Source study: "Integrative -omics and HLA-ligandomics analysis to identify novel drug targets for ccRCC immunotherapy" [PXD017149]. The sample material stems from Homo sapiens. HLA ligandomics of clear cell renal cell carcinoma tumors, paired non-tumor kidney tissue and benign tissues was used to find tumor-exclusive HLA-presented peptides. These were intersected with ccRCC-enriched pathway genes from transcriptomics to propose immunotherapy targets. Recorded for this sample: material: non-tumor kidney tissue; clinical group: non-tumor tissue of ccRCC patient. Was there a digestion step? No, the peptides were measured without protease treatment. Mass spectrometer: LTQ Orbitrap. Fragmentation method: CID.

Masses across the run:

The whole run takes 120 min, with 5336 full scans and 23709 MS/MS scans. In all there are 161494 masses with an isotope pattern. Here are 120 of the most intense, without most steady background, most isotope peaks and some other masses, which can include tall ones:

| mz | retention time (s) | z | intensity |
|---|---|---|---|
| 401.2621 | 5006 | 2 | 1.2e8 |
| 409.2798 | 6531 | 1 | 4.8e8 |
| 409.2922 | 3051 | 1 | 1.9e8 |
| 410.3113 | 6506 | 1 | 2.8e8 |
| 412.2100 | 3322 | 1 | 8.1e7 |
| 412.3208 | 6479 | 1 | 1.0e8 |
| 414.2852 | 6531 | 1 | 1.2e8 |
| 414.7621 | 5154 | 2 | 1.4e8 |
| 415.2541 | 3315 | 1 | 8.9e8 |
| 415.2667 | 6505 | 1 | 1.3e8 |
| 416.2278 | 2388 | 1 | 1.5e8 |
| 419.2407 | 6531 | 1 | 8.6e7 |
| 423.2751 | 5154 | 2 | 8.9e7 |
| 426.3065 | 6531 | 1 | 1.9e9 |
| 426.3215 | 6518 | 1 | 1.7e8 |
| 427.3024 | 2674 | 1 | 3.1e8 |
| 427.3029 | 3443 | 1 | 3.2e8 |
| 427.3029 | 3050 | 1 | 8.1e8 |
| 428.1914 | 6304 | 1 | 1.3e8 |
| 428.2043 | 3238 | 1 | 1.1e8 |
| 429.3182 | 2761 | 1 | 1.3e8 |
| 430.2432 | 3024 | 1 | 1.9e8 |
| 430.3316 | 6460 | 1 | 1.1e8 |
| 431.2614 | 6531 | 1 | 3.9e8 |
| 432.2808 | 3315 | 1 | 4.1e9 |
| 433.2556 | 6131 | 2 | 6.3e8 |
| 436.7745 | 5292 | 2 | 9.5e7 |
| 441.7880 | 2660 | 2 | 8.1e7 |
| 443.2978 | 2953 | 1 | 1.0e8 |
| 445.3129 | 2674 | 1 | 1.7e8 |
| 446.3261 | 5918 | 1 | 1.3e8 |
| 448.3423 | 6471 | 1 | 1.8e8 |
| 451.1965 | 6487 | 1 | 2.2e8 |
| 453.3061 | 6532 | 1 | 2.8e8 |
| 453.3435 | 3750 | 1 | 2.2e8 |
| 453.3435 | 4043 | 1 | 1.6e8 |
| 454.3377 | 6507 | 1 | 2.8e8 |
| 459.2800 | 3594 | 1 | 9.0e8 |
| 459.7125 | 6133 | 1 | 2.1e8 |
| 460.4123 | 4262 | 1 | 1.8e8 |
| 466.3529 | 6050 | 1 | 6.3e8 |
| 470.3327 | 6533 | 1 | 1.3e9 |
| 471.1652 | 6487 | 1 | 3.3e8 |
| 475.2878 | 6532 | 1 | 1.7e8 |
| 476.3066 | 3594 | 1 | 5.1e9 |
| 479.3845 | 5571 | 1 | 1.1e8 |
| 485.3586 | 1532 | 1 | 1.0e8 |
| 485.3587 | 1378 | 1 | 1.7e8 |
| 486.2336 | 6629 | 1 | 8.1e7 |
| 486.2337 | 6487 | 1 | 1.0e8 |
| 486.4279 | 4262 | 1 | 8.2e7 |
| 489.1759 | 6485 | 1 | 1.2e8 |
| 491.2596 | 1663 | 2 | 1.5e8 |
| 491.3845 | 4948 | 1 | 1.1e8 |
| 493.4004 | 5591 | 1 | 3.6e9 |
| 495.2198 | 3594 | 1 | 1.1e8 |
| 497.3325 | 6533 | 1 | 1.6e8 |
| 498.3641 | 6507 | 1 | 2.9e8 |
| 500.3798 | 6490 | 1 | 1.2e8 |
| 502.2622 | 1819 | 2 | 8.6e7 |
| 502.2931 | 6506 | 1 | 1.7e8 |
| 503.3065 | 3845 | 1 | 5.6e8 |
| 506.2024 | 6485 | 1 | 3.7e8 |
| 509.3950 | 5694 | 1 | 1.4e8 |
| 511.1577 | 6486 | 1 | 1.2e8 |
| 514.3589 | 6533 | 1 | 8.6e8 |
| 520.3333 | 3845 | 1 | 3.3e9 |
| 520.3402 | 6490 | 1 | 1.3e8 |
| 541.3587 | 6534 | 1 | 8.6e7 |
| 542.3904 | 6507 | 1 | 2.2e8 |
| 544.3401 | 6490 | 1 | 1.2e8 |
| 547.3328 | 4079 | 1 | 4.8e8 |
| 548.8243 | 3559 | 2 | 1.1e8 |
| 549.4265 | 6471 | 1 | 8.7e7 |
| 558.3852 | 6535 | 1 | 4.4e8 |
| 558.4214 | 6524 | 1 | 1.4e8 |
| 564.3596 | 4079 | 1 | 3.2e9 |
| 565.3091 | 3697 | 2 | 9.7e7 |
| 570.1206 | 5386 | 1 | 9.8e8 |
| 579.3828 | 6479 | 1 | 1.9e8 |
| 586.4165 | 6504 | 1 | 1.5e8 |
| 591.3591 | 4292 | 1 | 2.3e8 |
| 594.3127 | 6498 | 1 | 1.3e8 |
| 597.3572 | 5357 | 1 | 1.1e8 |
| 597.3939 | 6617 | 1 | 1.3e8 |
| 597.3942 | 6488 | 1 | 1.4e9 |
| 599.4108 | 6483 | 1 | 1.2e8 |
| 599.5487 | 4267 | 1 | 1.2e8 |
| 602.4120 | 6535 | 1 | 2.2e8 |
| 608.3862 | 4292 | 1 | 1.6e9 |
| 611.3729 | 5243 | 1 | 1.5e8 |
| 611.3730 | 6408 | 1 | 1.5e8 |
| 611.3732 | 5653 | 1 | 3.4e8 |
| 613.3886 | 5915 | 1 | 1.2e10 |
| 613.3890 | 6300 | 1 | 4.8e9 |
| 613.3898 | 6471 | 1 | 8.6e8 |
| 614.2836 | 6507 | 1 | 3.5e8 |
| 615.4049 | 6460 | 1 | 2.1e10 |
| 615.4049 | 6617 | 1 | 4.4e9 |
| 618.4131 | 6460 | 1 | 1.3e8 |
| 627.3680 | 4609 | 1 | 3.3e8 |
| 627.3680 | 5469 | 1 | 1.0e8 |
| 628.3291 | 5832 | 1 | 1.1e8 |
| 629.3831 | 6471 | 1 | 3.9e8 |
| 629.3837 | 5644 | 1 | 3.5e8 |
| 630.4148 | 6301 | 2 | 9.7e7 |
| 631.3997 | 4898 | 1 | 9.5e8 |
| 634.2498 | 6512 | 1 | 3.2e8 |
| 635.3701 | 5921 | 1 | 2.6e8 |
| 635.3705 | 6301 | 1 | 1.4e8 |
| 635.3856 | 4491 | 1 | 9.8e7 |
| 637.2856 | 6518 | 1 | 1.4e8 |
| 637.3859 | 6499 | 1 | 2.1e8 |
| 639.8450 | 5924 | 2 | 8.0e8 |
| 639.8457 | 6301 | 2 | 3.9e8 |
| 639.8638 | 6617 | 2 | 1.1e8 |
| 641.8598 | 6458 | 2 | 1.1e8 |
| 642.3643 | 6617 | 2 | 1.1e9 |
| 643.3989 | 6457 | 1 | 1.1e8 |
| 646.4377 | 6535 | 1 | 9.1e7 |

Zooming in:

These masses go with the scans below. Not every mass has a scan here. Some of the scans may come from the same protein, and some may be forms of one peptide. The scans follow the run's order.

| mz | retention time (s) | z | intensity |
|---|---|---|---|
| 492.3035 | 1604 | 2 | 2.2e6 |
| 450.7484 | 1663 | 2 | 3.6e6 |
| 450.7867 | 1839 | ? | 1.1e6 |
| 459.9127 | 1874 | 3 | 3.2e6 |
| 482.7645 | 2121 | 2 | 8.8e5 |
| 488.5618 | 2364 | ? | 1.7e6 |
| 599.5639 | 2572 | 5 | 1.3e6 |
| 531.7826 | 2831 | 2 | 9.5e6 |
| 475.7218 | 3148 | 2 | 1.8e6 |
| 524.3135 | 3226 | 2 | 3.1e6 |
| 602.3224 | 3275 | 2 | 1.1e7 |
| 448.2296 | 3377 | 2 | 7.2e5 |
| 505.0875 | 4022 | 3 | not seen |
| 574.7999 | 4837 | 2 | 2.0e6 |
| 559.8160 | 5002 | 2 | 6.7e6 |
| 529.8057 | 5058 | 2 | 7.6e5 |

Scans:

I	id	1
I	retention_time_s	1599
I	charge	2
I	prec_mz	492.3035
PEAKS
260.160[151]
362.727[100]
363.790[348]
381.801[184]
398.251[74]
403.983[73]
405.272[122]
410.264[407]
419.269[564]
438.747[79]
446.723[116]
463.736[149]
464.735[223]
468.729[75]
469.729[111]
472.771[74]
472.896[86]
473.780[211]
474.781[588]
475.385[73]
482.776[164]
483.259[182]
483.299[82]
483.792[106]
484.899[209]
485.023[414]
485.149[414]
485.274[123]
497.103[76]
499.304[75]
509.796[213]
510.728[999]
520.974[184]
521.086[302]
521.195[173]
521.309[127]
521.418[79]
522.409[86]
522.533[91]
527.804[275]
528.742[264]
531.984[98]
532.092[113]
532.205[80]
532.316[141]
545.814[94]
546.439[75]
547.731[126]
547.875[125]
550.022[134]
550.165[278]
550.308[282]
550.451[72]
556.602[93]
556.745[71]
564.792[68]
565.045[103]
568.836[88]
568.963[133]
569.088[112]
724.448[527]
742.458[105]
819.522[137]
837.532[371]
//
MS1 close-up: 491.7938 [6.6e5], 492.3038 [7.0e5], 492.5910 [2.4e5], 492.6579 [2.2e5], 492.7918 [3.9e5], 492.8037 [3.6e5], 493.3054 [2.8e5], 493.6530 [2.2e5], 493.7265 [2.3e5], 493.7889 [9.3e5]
Annotated peaks:
- y2 +IQ, 260.160
- y6, 742.458
- b3 +IQR, 398.251
- b4 +T, 499.304
- b6 +PK, 724.448
- b6^2, 362.727
- b7 +I, 837.532
- b7^2, 419.269
- b7-H2O, 819.522
- b7-H2O^2, 410.264
- precursor-H2O^2, 483.299
- precursor-NH3^2, 483.792
Peptide call: IQRTPKIQ [90%]
Protein: Beta-2-microglobulin (B2M, P61769)

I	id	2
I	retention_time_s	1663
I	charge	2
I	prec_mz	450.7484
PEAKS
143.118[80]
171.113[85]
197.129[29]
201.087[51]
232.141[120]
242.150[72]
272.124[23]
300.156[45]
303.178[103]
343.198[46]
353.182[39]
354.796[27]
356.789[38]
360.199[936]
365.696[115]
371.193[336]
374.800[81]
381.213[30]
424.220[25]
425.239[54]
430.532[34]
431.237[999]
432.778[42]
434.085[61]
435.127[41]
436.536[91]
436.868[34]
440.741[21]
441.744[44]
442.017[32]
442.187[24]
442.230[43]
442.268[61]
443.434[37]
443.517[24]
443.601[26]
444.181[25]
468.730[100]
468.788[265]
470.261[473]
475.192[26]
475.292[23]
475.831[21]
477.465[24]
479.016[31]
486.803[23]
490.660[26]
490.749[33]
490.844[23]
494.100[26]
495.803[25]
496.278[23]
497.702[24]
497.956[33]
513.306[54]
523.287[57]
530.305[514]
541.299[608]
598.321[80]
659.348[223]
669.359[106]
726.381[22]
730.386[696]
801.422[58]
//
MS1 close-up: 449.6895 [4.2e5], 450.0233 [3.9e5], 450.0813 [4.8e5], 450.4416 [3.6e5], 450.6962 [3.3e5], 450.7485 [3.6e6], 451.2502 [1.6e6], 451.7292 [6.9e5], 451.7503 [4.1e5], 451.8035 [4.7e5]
Annotated peaks:
- y2 +GR, 232.141
- y3 +Q, 360.199
- y5 +GL, 530.305
- y7 +EA, 730.386
- y7^2, 365.696
- b2 +GL, 171.113
- b3 +E, 300.156
- b4 +A, 371.193
- b6 +GL, 541.299
- b7 +Q, 669.359
- b8 +G, 726.381
- b4-H2O, 353.182
- b6-H2O, 523.287
- a2, 143.118
- a4, 343.198
- a6, 513.306
- precursor-H2O^2, 441.744
- int. EA, 201.087
- int. LQ, 242.150
Peptide call: GLEAGLQGR [98%]
Protein: N-acetylmuramoyl-L-alanine amidase (PGLYRP2, Q96PD5)

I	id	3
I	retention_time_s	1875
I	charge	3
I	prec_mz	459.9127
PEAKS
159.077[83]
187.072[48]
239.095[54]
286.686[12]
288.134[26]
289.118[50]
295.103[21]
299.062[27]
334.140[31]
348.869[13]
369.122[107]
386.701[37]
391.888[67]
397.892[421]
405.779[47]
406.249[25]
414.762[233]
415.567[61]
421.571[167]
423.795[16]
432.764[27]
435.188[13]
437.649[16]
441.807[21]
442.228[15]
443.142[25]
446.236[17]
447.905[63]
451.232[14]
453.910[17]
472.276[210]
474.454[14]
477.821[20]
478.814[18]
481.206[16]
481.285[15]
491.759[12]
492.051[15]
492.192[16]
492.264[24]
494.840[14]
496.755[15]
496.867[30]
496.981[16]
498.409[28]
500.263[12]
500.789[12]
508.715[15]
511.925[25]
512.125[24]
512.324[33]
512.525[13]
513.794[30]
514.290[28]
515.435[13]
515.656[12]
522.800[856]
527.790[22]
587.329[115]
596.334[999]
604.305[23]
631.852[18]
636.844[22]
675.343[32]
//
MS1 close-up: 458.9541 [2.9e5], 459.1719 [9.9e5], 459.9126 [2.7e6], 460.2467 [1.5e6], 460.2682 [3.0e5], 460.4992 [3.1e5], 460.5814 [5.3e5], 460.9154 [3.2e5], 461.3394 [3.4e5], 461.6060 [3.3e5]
Annotated peaks:
- y4^2, 286.686
- y6^2 +QK, 414.762
- y7^2 +D, 472.276
- y8^2 +T, 522.800
- y8^3, 348.869
- y9^2 +F, 596.334
- y9^3, 397.892
- y10^2 +A, 631.852
- y10^3, 421.571
- b2 +DA, 187.072
- b3 +F, 334.140
- b4 +T, 435.188
- y6-NH3^2, 406.249
- y8-H2O^2, 513.794
- y8-NH3^2, 514.290
- y9-H2O^2, 587.329
- a2, 159.077
- precursor-H2O^3, 453.910
Peptide call: DAFTDQKIRQR [99%]
Protein: InaD-like protein (PATJ, Q8NI35)

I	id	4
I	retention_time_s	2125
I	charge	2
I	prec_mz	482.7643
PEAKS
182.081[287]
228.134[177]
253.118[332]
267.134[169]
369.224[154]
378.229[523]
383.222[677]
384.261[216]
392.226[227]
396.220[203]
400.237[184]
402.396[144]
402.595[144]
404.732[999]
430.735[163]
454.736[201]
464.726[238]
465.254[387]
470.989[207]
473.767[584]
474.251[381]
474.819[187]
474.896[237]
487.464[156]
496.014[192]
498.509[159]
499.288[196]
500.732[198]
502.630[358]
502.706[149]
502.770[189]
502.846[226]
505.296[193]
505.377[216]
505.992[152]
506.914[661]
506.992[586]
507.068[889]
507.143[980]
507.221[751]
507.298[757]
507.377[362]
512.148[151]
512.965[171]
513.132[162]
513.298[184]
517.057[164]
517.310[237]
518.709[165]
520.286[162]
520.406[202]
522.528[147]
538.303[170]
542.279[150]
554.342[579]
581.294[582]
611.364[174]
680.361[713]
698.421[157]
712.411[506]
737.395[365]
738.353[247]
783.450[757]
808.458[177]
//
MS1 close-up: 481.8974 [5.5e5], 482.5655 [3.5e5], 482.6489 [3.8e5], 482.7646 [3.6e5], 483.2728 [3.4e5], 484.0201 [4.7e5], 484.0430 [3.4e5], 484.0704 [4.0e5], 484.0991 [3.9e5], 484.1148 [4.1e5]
Annotated peaks:
- y1 +Y, 182.081
- y2 +A, 253.118
- y6, 581.294
- y7 +R, 737.395
- b2 +VQ, 228.134
- b5 +RGI, 554.342
- b6 +G, 611.364
- b7 +T, 712.411
- b8 +A, 783.450
- b8^2, 392.226
- b8-H2O^2, 383.222
- precursor-NH3^2, 474.251
Peptide call: VQRGIGTAY [99%]
Protein: Serine/threonine-protein kinase MRCK beta (CDC42BPB, Q9Y5S2)

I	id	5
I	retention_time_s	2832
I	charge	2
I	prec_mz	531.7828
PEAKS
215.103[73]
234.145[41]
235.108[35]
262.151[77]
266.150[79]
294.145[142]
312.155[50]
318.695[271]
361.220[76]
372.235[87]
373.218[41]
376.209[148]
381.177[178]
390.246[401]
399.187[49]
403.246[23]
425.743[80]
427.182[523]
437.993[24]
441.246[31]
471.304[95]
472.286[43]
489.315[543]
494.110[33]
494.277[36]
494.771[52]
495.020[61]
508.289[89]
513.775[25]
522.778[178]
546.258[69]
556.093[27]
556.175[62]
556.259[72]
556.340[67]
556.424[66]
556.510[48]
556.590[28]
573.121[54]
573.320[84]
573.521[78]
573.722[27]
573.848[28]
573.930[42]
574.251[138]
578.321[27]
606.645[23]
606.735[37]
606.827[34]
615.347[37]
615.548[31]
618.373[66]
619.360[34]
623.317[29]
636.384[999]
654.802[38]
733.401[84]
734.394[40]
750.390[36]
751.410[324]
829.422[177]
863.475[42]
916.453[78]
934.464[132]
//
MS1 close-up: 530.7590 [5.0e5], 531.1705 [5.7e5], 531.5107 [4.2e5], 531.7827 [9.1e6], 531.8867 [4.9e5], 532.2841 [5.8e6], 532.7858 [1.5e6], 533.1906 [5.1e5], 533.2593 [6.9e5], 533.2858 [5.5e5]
Annotated peaks:
- y2 +SK, 234.145
- y3 +R, 390.246
- y4 +V, 489.315
- y5 +F, 636.384
- y5^2, 318.695
- y6 +D, 751.410
- y6^2, 376.209
- y7^2 +V, 425.743
- b3 +[Gln->pyro-Glu]-QTV, 312.155
- b4 +D, 427.182
- b5 +F, 574.251
- b7 +VR, 829.422
- b8 +S, 916.453
- y3-H2O, 372.235
- y3-NH3, 373.218
- y4-H2O, 471.304
- y4-NH3, 472.286
- y5-H2O, 618.373
- y5-NH3, 619.360
- y6-H2O, 733.401
- b3-H2O, 294.145
- a4, 399.187
- a5, 546.258
- precursor-H2O^2, 522.778
- int. VD, 215.103
- int. FVR, 403.246
Peptide call: [Gln->pyro-Glu]-QTVDFVRSK [99%]
Protein: Inositol oxygenase (MIOX, Q9UGB7)

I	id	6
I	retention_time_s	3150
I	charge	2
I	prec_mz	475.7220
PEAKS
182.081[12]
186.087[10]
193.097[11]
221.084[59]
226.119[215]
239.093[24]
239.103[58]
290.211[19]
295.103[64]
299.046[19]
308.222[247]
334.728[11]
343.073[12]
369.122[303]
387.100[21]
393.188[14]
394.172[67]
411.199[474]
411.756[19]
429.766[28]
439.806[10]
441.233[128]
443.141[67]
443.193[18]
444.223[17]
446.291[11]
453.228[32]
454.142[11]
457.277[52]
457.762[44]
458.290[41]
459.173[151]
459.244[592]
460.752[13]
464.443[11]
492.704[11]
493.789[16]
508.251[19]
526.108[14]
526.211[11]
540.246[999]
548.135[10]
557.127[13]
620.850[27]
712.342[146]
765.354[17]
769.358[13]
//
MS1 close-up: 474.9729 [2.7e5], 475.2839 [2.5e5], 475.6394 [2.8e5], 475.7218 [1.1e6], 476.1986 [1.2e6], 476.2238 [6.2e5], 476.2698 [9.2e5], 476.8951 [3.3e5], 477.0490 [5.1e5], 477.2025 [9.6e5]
Annotated peaks:
- y1 +Y, 182.081
- y2 +G, 239.103
- y4 +GF, 443.193
- y5 +P, 540.246
- y7 +PQ, 765.354
- b2 +GQ, 186.087
- b4 +PQ, 411.199
- b5 +P, 508.251
- b7 +GF, 712.342
- b8 +G, 769.358
- b4-H2O, 393.188
- b4-NH3, 394.172
- int. QP, 226.119
Peptide call: GQPQPGFGY [99%]
Protein: Clathrin heavy chain 1 (CLTC, Q00610)

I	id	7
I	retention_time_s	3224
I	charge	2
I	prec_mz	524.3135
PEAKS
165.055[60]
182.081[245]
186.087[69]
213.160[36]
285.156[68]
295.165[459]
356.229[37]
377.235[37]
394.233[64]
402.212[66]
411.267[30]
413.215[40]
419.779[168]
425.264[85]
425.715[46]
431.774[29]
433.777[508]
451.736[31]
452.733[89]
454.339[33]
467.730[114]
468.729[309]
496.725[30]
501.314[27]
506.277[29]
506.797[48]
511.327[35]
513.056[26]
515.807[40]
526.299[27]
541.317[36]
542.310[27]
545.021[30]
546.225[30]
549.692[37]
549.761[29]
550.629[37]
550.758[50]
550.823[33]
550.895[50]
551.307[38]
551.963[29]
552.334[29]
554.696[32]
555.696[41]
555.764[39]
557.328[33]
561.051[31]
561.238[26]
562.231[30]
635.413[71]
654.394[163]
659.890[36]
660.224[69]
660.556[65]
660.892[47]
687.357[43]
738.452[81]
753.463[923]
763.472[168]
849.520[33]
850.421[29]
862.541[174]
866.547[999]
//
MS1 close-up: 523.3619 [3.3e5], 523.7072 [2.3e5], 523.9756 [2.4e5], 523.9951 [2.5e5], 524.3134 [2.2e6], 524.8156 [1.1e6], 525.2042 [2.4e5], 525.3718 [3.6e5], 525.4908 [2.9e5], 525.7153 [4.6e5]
Annotated peaks:
- y1 +Y, 182.081
- y2 +L, 295.165
- y3 +V, 394.233
- y5 +KI, 635.413
- y6 +Q, 763.472
- y7 +V, 862.541
- y7^2, 431.774
- b2 +GQ, 186.087
- b3 +V, 285.156
- b4 +Q, 413.215
- b6 +KI, 654.394
- b7 +V, 753.463
- b7^2, 377.235
- b8 +L, 866.547
- b8^2, 433.777
- b8-NH3, 849.520
- b8-NH3^2, 425.264
- int. IV, 213.160
- int. VQK, 356.229
- int. KIVL, 454.339
Peptide call: GQVQKIVLY [99%]
Protein: Clathrin heavy chain 1 (CLTC, Q00610)

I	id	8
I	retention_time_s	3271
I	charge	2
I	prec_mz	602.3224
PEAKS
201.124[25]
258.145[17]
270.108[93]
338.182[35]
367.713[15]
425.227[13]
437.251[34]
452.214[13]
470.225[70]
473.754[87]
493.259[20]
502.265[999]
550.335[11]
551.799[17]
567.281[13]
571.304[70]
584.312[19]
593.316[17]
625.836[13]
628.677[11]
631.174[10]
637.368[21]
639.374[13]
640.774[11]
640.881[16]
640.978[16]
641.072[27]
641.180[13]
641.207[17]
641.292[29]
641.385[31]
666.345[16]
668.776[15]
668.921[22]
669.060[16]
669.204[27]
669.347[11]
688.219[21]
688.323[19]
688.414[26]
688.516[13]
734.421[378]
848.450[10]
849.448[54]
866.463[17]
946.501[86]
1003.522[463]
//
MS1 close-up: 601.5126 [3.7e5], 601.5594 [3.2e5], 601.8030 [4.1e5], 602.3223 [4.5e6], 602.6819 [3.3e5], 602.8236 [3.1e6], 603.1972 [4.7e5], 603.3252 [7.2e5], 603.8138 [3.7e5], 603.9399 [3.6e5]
Annotated peaks:
- y2 +YR, 338.182
- y3 +V, 437.251
- y4 +L, 550.335
- y5 +S, 637.368
- y6 +P, 734.421
- y6^2, 367.713
- y7 +D, 849.448
- y7^2, 425.227
- y8 +P, 946.501
- y8^2, 473.754
- y9 +G, 1003.522
- y9^2, 502.265
- y10^2 +V, 551.799
- b2 +TV, 201.124
- b3 +G, 258.145
- b5 +PD, 470.225
- b6 +P, 567.281
- b9 +SLV, 866.463
- y9-H2O^2, 493.259
- b5-H2O, 452.214
- b9-H2O, 848.450
- precursor-H2O^2, 593.316
- int. GPD, 270.108
Peptide call: TVGPDPSLVYR [99%]
Protein: Inositol oxygenase (MIOX, Q9UGB7)

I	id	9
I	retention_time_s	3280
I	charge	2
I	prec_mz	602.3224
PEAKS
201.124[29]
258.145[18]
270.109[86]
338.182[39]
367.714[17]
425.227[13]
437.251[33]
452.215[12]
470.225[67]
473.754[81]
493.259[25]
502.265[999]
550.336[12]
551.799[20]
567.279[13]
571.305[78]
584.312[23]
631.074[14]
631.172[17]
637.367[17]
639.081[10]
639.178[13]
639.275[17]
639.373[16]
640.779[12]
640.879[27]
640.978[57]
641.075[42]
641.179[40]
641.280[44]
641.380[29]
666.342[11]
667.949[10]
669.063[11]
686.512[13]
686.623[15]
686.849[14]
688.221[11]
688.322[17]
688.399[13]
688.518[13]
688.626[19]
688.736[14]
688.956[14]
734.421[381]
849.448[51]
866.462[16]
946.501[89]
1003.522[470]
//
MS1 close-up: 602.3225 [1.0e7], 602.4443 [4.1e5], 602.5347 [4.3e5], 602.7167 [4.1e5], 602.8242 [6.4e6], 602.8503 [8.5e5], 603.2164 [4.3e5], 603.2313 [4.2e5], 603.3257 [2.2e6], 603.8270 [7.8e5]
Same precursor as scan 8 and at about the same time. The peaks in common include scan 8's y6^2, y7, y7^2, y8, y8^2, y9, y9^2 and y10^2.
Annotated peaks:
- y2 +YR, 338.182
- y3 +V, 437.251
- y4 +L, 550.336
- y5 +S, 637.367
- y6 +P, 734.421
- y6^2, 367.714
- y7 +D, 849.448
- y7^2, 425.227
- y8 +P, 946.501
- y8^2, 473.754
- y9 +G, 1003.522
- y9^2, 502.265
- y10^2 +V, 551.799
- b2 +TV, 201.124
- b3 +G, 258.145
- b5 +PD, 470.225
- b6 +P, 567.279
- b9 +SLV, 866.462
- y9-H2O^2, 493.259
- b5-H2O, 452.215
- int. GPD, 270.109
Peptide call: TVGPDPSLVYR [99%]
Protein: Inositol oxygenase (MIOX, Q9UGB7)

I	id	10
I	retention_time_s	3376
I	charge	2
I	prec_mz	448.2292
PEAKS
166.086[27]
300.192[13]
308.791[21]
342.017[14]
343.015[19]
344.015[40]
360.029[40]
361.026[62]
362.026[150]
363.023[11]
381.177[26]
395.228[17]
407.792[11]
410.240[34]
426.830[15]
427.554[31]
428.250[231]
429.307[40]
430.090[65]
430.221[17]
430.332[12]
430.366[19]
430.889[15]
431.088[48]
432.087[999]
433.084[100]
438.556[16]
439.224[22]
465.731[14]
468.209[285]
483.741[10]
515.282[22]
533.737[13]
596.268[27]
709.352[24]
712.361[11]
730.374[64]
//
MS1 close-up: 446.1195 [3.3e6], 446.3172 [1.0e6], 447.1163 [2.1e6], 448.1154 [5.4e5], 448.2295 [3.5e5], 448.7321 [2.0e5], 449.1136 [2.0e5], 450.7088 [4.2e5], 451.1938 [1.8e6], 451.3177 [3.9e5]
Annotated peaks:
- y1 +F, 166.086
- y3 +SQ, 381.177
- y4 +S, 468.209
- y6 +GA, 596.268
- y7 +I, 709.352
- b3 +SVI, 300.192
- b5 +GA, 428.250
- b6 +S, 515.282
- b8 +SQ, 730.374
- b5-H2O, 410.240
- b8-H2O, 712.361
- precursor-H2O^2, 439.224
Peptide call: SVIGASSQF [99%]
Protein: Phosducin-like protein (PDCL, Q13371)

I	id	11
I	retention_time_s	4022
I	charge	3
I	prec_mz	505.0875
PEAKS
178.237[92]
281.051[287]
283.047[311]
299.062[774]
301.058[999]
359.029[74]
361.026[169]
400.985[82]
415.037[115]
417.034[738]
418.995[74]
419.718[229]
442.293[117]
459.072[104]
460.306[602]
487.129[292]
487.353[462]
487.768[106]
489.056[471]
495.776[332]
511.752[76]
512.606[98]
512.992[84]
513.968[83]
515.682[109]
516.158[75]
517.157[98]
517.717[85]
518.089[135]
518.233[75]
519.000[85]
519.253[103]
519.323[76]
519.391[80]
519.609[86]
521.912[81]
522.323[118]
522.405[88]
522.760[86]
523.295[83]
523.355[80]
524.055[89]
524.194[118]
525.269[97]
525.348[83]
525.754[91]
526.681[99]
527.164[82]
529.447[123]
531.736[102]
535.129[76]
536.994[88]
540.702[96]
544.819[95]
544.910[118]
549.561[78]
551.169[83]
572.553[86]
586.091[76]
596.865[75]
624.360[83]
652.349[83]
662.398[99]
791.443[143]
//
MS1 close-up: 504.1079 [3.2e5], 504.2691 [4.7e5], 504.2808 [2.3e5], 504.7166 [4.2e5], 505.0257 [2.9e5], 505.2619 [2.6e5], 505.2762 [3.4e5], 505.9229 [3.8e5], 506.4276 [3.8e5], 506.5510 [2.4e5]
Annotated peaks: none
Peptide call: unknown

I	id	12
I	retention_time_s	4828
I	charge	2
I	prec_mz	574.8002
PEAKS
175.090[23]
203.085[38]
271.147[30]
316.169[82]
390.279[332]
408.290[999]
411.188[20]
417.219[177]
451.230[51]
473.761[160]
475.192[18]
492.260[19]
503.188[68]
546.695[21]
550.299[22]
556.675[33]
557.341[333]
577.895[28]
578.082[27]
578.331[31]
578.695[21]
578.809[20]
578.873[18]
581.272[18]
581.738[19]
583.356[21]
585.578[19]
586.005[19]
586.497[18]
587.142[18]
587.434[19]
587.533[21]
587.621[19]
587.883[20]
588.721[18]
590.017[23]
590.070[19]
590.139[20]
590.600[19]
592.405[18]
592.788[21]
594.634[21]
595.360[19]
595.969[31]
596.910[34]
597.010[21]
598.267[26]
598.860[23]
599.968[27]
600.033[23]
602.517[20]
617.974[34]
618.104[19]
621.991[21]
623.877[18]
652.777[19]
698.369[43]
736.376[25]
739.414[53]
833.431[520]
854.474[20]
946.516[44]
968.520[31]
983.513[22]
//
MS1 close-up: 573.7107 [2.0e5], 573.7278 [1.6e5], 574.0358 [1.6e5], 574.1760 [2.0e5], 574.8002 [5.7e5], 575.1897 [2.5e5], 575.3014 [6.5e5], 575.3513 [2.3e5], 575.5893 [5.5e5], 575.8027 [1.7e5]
Annotated peaks:
- y3 +REF, 451.230
- y4 +V, 550.299
- y5 +W, 736.376
- y6 +P, 833.431
- y6^2, 417.219
- y7 +L, 946.516
- y7^2, 473.761
- b2 +AM, 203.085
- b3 +L, 316.169
- b6 +PWV, 698.369
- b7 +R, 854.474
- b8 +E, 983.513
- b8^2, 492.260
- a2, 175.090
Peptide call: AMLPWVREF [99%]
Protein: Inositol oxygenase (MIOX, Q9UGB7)

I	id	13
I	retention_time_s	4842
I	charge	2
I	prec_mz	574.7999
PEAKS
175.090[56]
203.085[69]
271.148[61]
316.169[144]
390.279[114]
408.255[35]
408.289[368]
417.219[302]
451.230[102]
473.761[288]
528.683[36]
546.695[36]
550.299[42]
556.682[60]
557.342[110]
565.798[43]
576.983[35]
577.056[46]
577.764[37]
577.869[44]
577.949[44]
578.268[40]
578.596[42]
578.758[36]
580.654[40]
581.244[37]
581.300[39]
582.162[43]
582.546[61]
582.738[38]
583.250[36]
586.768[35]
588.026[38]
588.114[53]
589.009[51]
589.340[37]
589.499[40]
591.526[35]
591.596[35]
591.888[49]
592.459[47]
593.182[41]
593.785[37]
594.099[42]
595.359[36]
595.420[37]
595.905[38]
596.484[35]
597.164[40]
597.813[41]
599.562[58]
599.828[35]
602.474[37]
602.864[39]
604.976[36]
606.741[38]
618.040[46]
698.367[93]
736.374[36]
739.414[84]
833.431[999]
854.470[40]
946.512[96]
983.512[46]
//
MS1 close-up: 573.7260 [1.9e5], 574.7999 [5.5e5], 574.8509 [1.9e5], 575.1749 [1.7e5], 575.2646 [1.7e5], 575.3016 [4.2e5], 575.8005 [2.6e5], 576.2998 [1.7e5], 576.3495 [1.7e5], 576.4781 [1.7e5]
Same precursor as scan 12 and at about the same time. The peaks in common include scan 12's b8, y3, y4, y5, y6, y6^2, y7 and y7^2.
Annotated peaks:
- y3 +REF, 451.230
- y4 +V, 550.299
- y5 +W, 736.374
- y6 +P, 833.431
- y6^2, 417.219
- y7 +L, 946.512
- y7^2, 473.761
- b2 +AM, 203.085
- b3 +L, 316.169
- b6 +PWV, 698.367
- b7 +R, 854.470
- b8 +E, 983.512
- a2, 175.090
- precursor-H2O^2, 565.798
Peptide call: AMLPWVREF [99%]
Protein: Inositol oxygenase (MIOX, Q9UGB7)

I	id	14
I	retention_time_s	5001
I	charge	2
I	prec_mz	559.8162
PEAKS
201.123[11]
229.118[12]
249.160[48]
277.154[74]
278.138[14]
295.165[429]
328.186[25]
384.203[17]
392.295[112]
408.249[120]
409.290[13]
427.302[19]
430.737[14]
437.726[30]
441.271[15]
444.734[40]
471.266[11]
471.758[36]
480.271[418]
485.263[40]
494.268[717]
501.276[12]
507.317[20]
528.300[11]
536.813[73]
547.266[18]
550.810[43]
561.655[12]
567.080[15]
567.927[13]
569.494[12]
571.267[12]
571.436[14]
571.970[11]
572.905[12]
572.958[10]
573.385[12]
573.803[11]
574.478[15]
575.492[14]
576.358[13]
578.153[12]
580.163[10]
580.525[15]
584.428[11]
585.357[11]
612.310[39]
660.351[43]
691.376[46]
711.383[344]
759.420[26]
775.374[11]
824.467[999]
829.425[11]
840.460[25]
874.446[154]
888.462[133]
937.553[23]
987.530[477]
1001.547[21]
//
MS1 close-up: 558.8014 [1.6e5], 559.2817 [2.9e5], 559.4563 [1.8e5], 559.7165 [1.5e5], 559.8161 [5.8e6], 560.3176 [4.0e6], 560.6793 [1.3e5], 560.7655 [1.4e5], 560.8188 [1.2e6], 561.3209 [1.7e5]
Annotated peaks:
- y2 +YL, 295.165
- y3 +L, 408.249
- y4 +V, 507.317
- b3 +FVH, 384.203
- b5 +DL, 612.310
- b6 +V, 711.383
- b7 +L, 824.467
- b8 +Y, 987.530
- b8^2, 494.268
- y2-H2O, 277.154
- b8-H2O^2, 485.263
- precursor-H2O^2, 550.810
- int. DL-CO, 201.123
- int. DL, 229.118
- int. DLV, 328.186
- int. DLVL, 441.271
Peptide call: FVHDLVLYL [99%]
Protein: Clathrin heavy chain 1 (CLTC, Q00610) (or a close relative)

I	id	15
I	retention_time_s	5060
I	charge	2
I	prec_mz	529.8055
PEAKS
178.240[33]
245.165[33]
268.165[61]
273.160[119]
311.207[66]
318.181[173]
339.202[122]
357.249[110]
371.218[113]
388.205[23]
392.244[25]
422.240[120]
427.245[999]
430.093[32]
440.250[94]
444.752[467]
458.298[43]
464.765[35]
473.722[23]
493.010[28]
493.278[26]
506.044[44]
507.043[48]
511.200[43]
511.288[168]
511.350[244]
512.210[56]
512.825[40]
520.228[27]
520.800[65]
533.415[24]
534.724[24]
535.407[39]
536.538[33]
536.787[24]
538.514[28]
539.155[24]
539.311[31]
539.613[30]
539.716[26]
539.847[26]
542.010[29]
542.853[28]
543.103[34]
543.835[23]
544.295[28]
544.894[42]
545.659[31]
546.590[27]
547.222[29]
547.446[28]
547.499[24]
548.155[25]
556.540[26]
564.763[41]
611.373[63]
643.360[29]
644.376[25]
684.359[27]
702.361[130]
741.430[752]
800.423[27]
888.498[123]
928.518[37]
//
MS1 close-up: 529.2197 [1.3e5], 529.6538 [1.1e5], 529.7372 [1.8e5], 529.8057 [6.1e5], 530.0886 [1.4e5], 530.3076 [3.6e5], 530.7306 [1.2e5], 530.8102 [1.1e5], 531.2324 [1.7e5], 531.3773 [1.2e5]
Annotated peaks:
- y3 +PKL, 357.249
- y4 +T, 458.298
- y5 +W, 644.376
- y6 +P, 741.430
- y6^2, 371.218
- y7 +F, 888.498
- y7^2, 444.752
- b3 +GLF, 318.181
- b6 +PWT, 702.361
- precursor-H2O^2, 520.800
- int. LFPW, 544.295
Peptide call: GLFPWTPKL [99%]
Protein: InaD-like protein (PATJ, Q8NI35)

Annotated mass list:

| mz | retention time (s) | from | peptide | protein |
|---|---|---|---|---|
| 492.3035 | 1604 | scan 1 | IQRTPKIQ | B2M |
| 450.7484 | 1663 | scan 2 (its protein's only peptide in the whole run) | GLEAGLQGR | PGLYRP2 (rests on one peptide) |
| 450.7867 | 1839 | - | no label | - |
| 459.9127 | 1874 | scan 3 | DAFTDQKIRQR | PATJ |
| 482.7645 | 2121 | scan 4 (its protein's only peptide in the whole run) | VQRGIGTAY | CDC42BPB (rests on one peptide) |
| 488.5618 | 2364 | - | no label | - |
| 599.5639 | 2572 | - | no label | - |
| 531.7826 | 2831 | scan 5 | [Gln->pyro-Glu]-QTVDFVRSK | MIOX |
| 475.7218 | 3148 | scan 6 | GQPQPGFGY | CLTC |
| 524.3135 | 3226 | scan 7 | GQVQKIVLY | CLTC |
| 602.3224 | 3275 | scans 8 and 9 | TVGPDPSLVYR | MIOX |
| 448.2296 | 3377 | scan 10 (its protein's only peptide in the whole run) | SVIGASSQF | PDCL (rests on one peptide) |
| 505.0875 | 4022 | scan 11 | no label | - |
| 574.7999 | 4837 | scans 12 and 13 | AMLPWVREF | MIOX |
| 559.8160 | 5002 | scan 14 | FVHDLVLYL | CLTC (or a close relative) |
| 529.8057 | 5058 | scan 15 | GLFPWTPKL | PATJ |

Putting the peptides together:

- Scans 3 and 15: 2 peptides of InaD-like protein (PATJ, Q8NI35). These scans cover residues 106-114 and 1219-1229 of its 1801 residues.
- Scans 5, 8, 9, 12 and 13: 3 peptides of Inositol oxygenase (MIOX, Q9UGB7). These scans cover residues 4-14, 51-59 and 241-249 of its 285 residues.
- Scans 6, 7 and 14: 3 peptides of Clathrin heavy chain 1 (CLTC, Q00610). These scans cover residues 496-504, 783-791 and 1665-1673 of its 1675 residues. 1 of the peptides could also come from a close relative.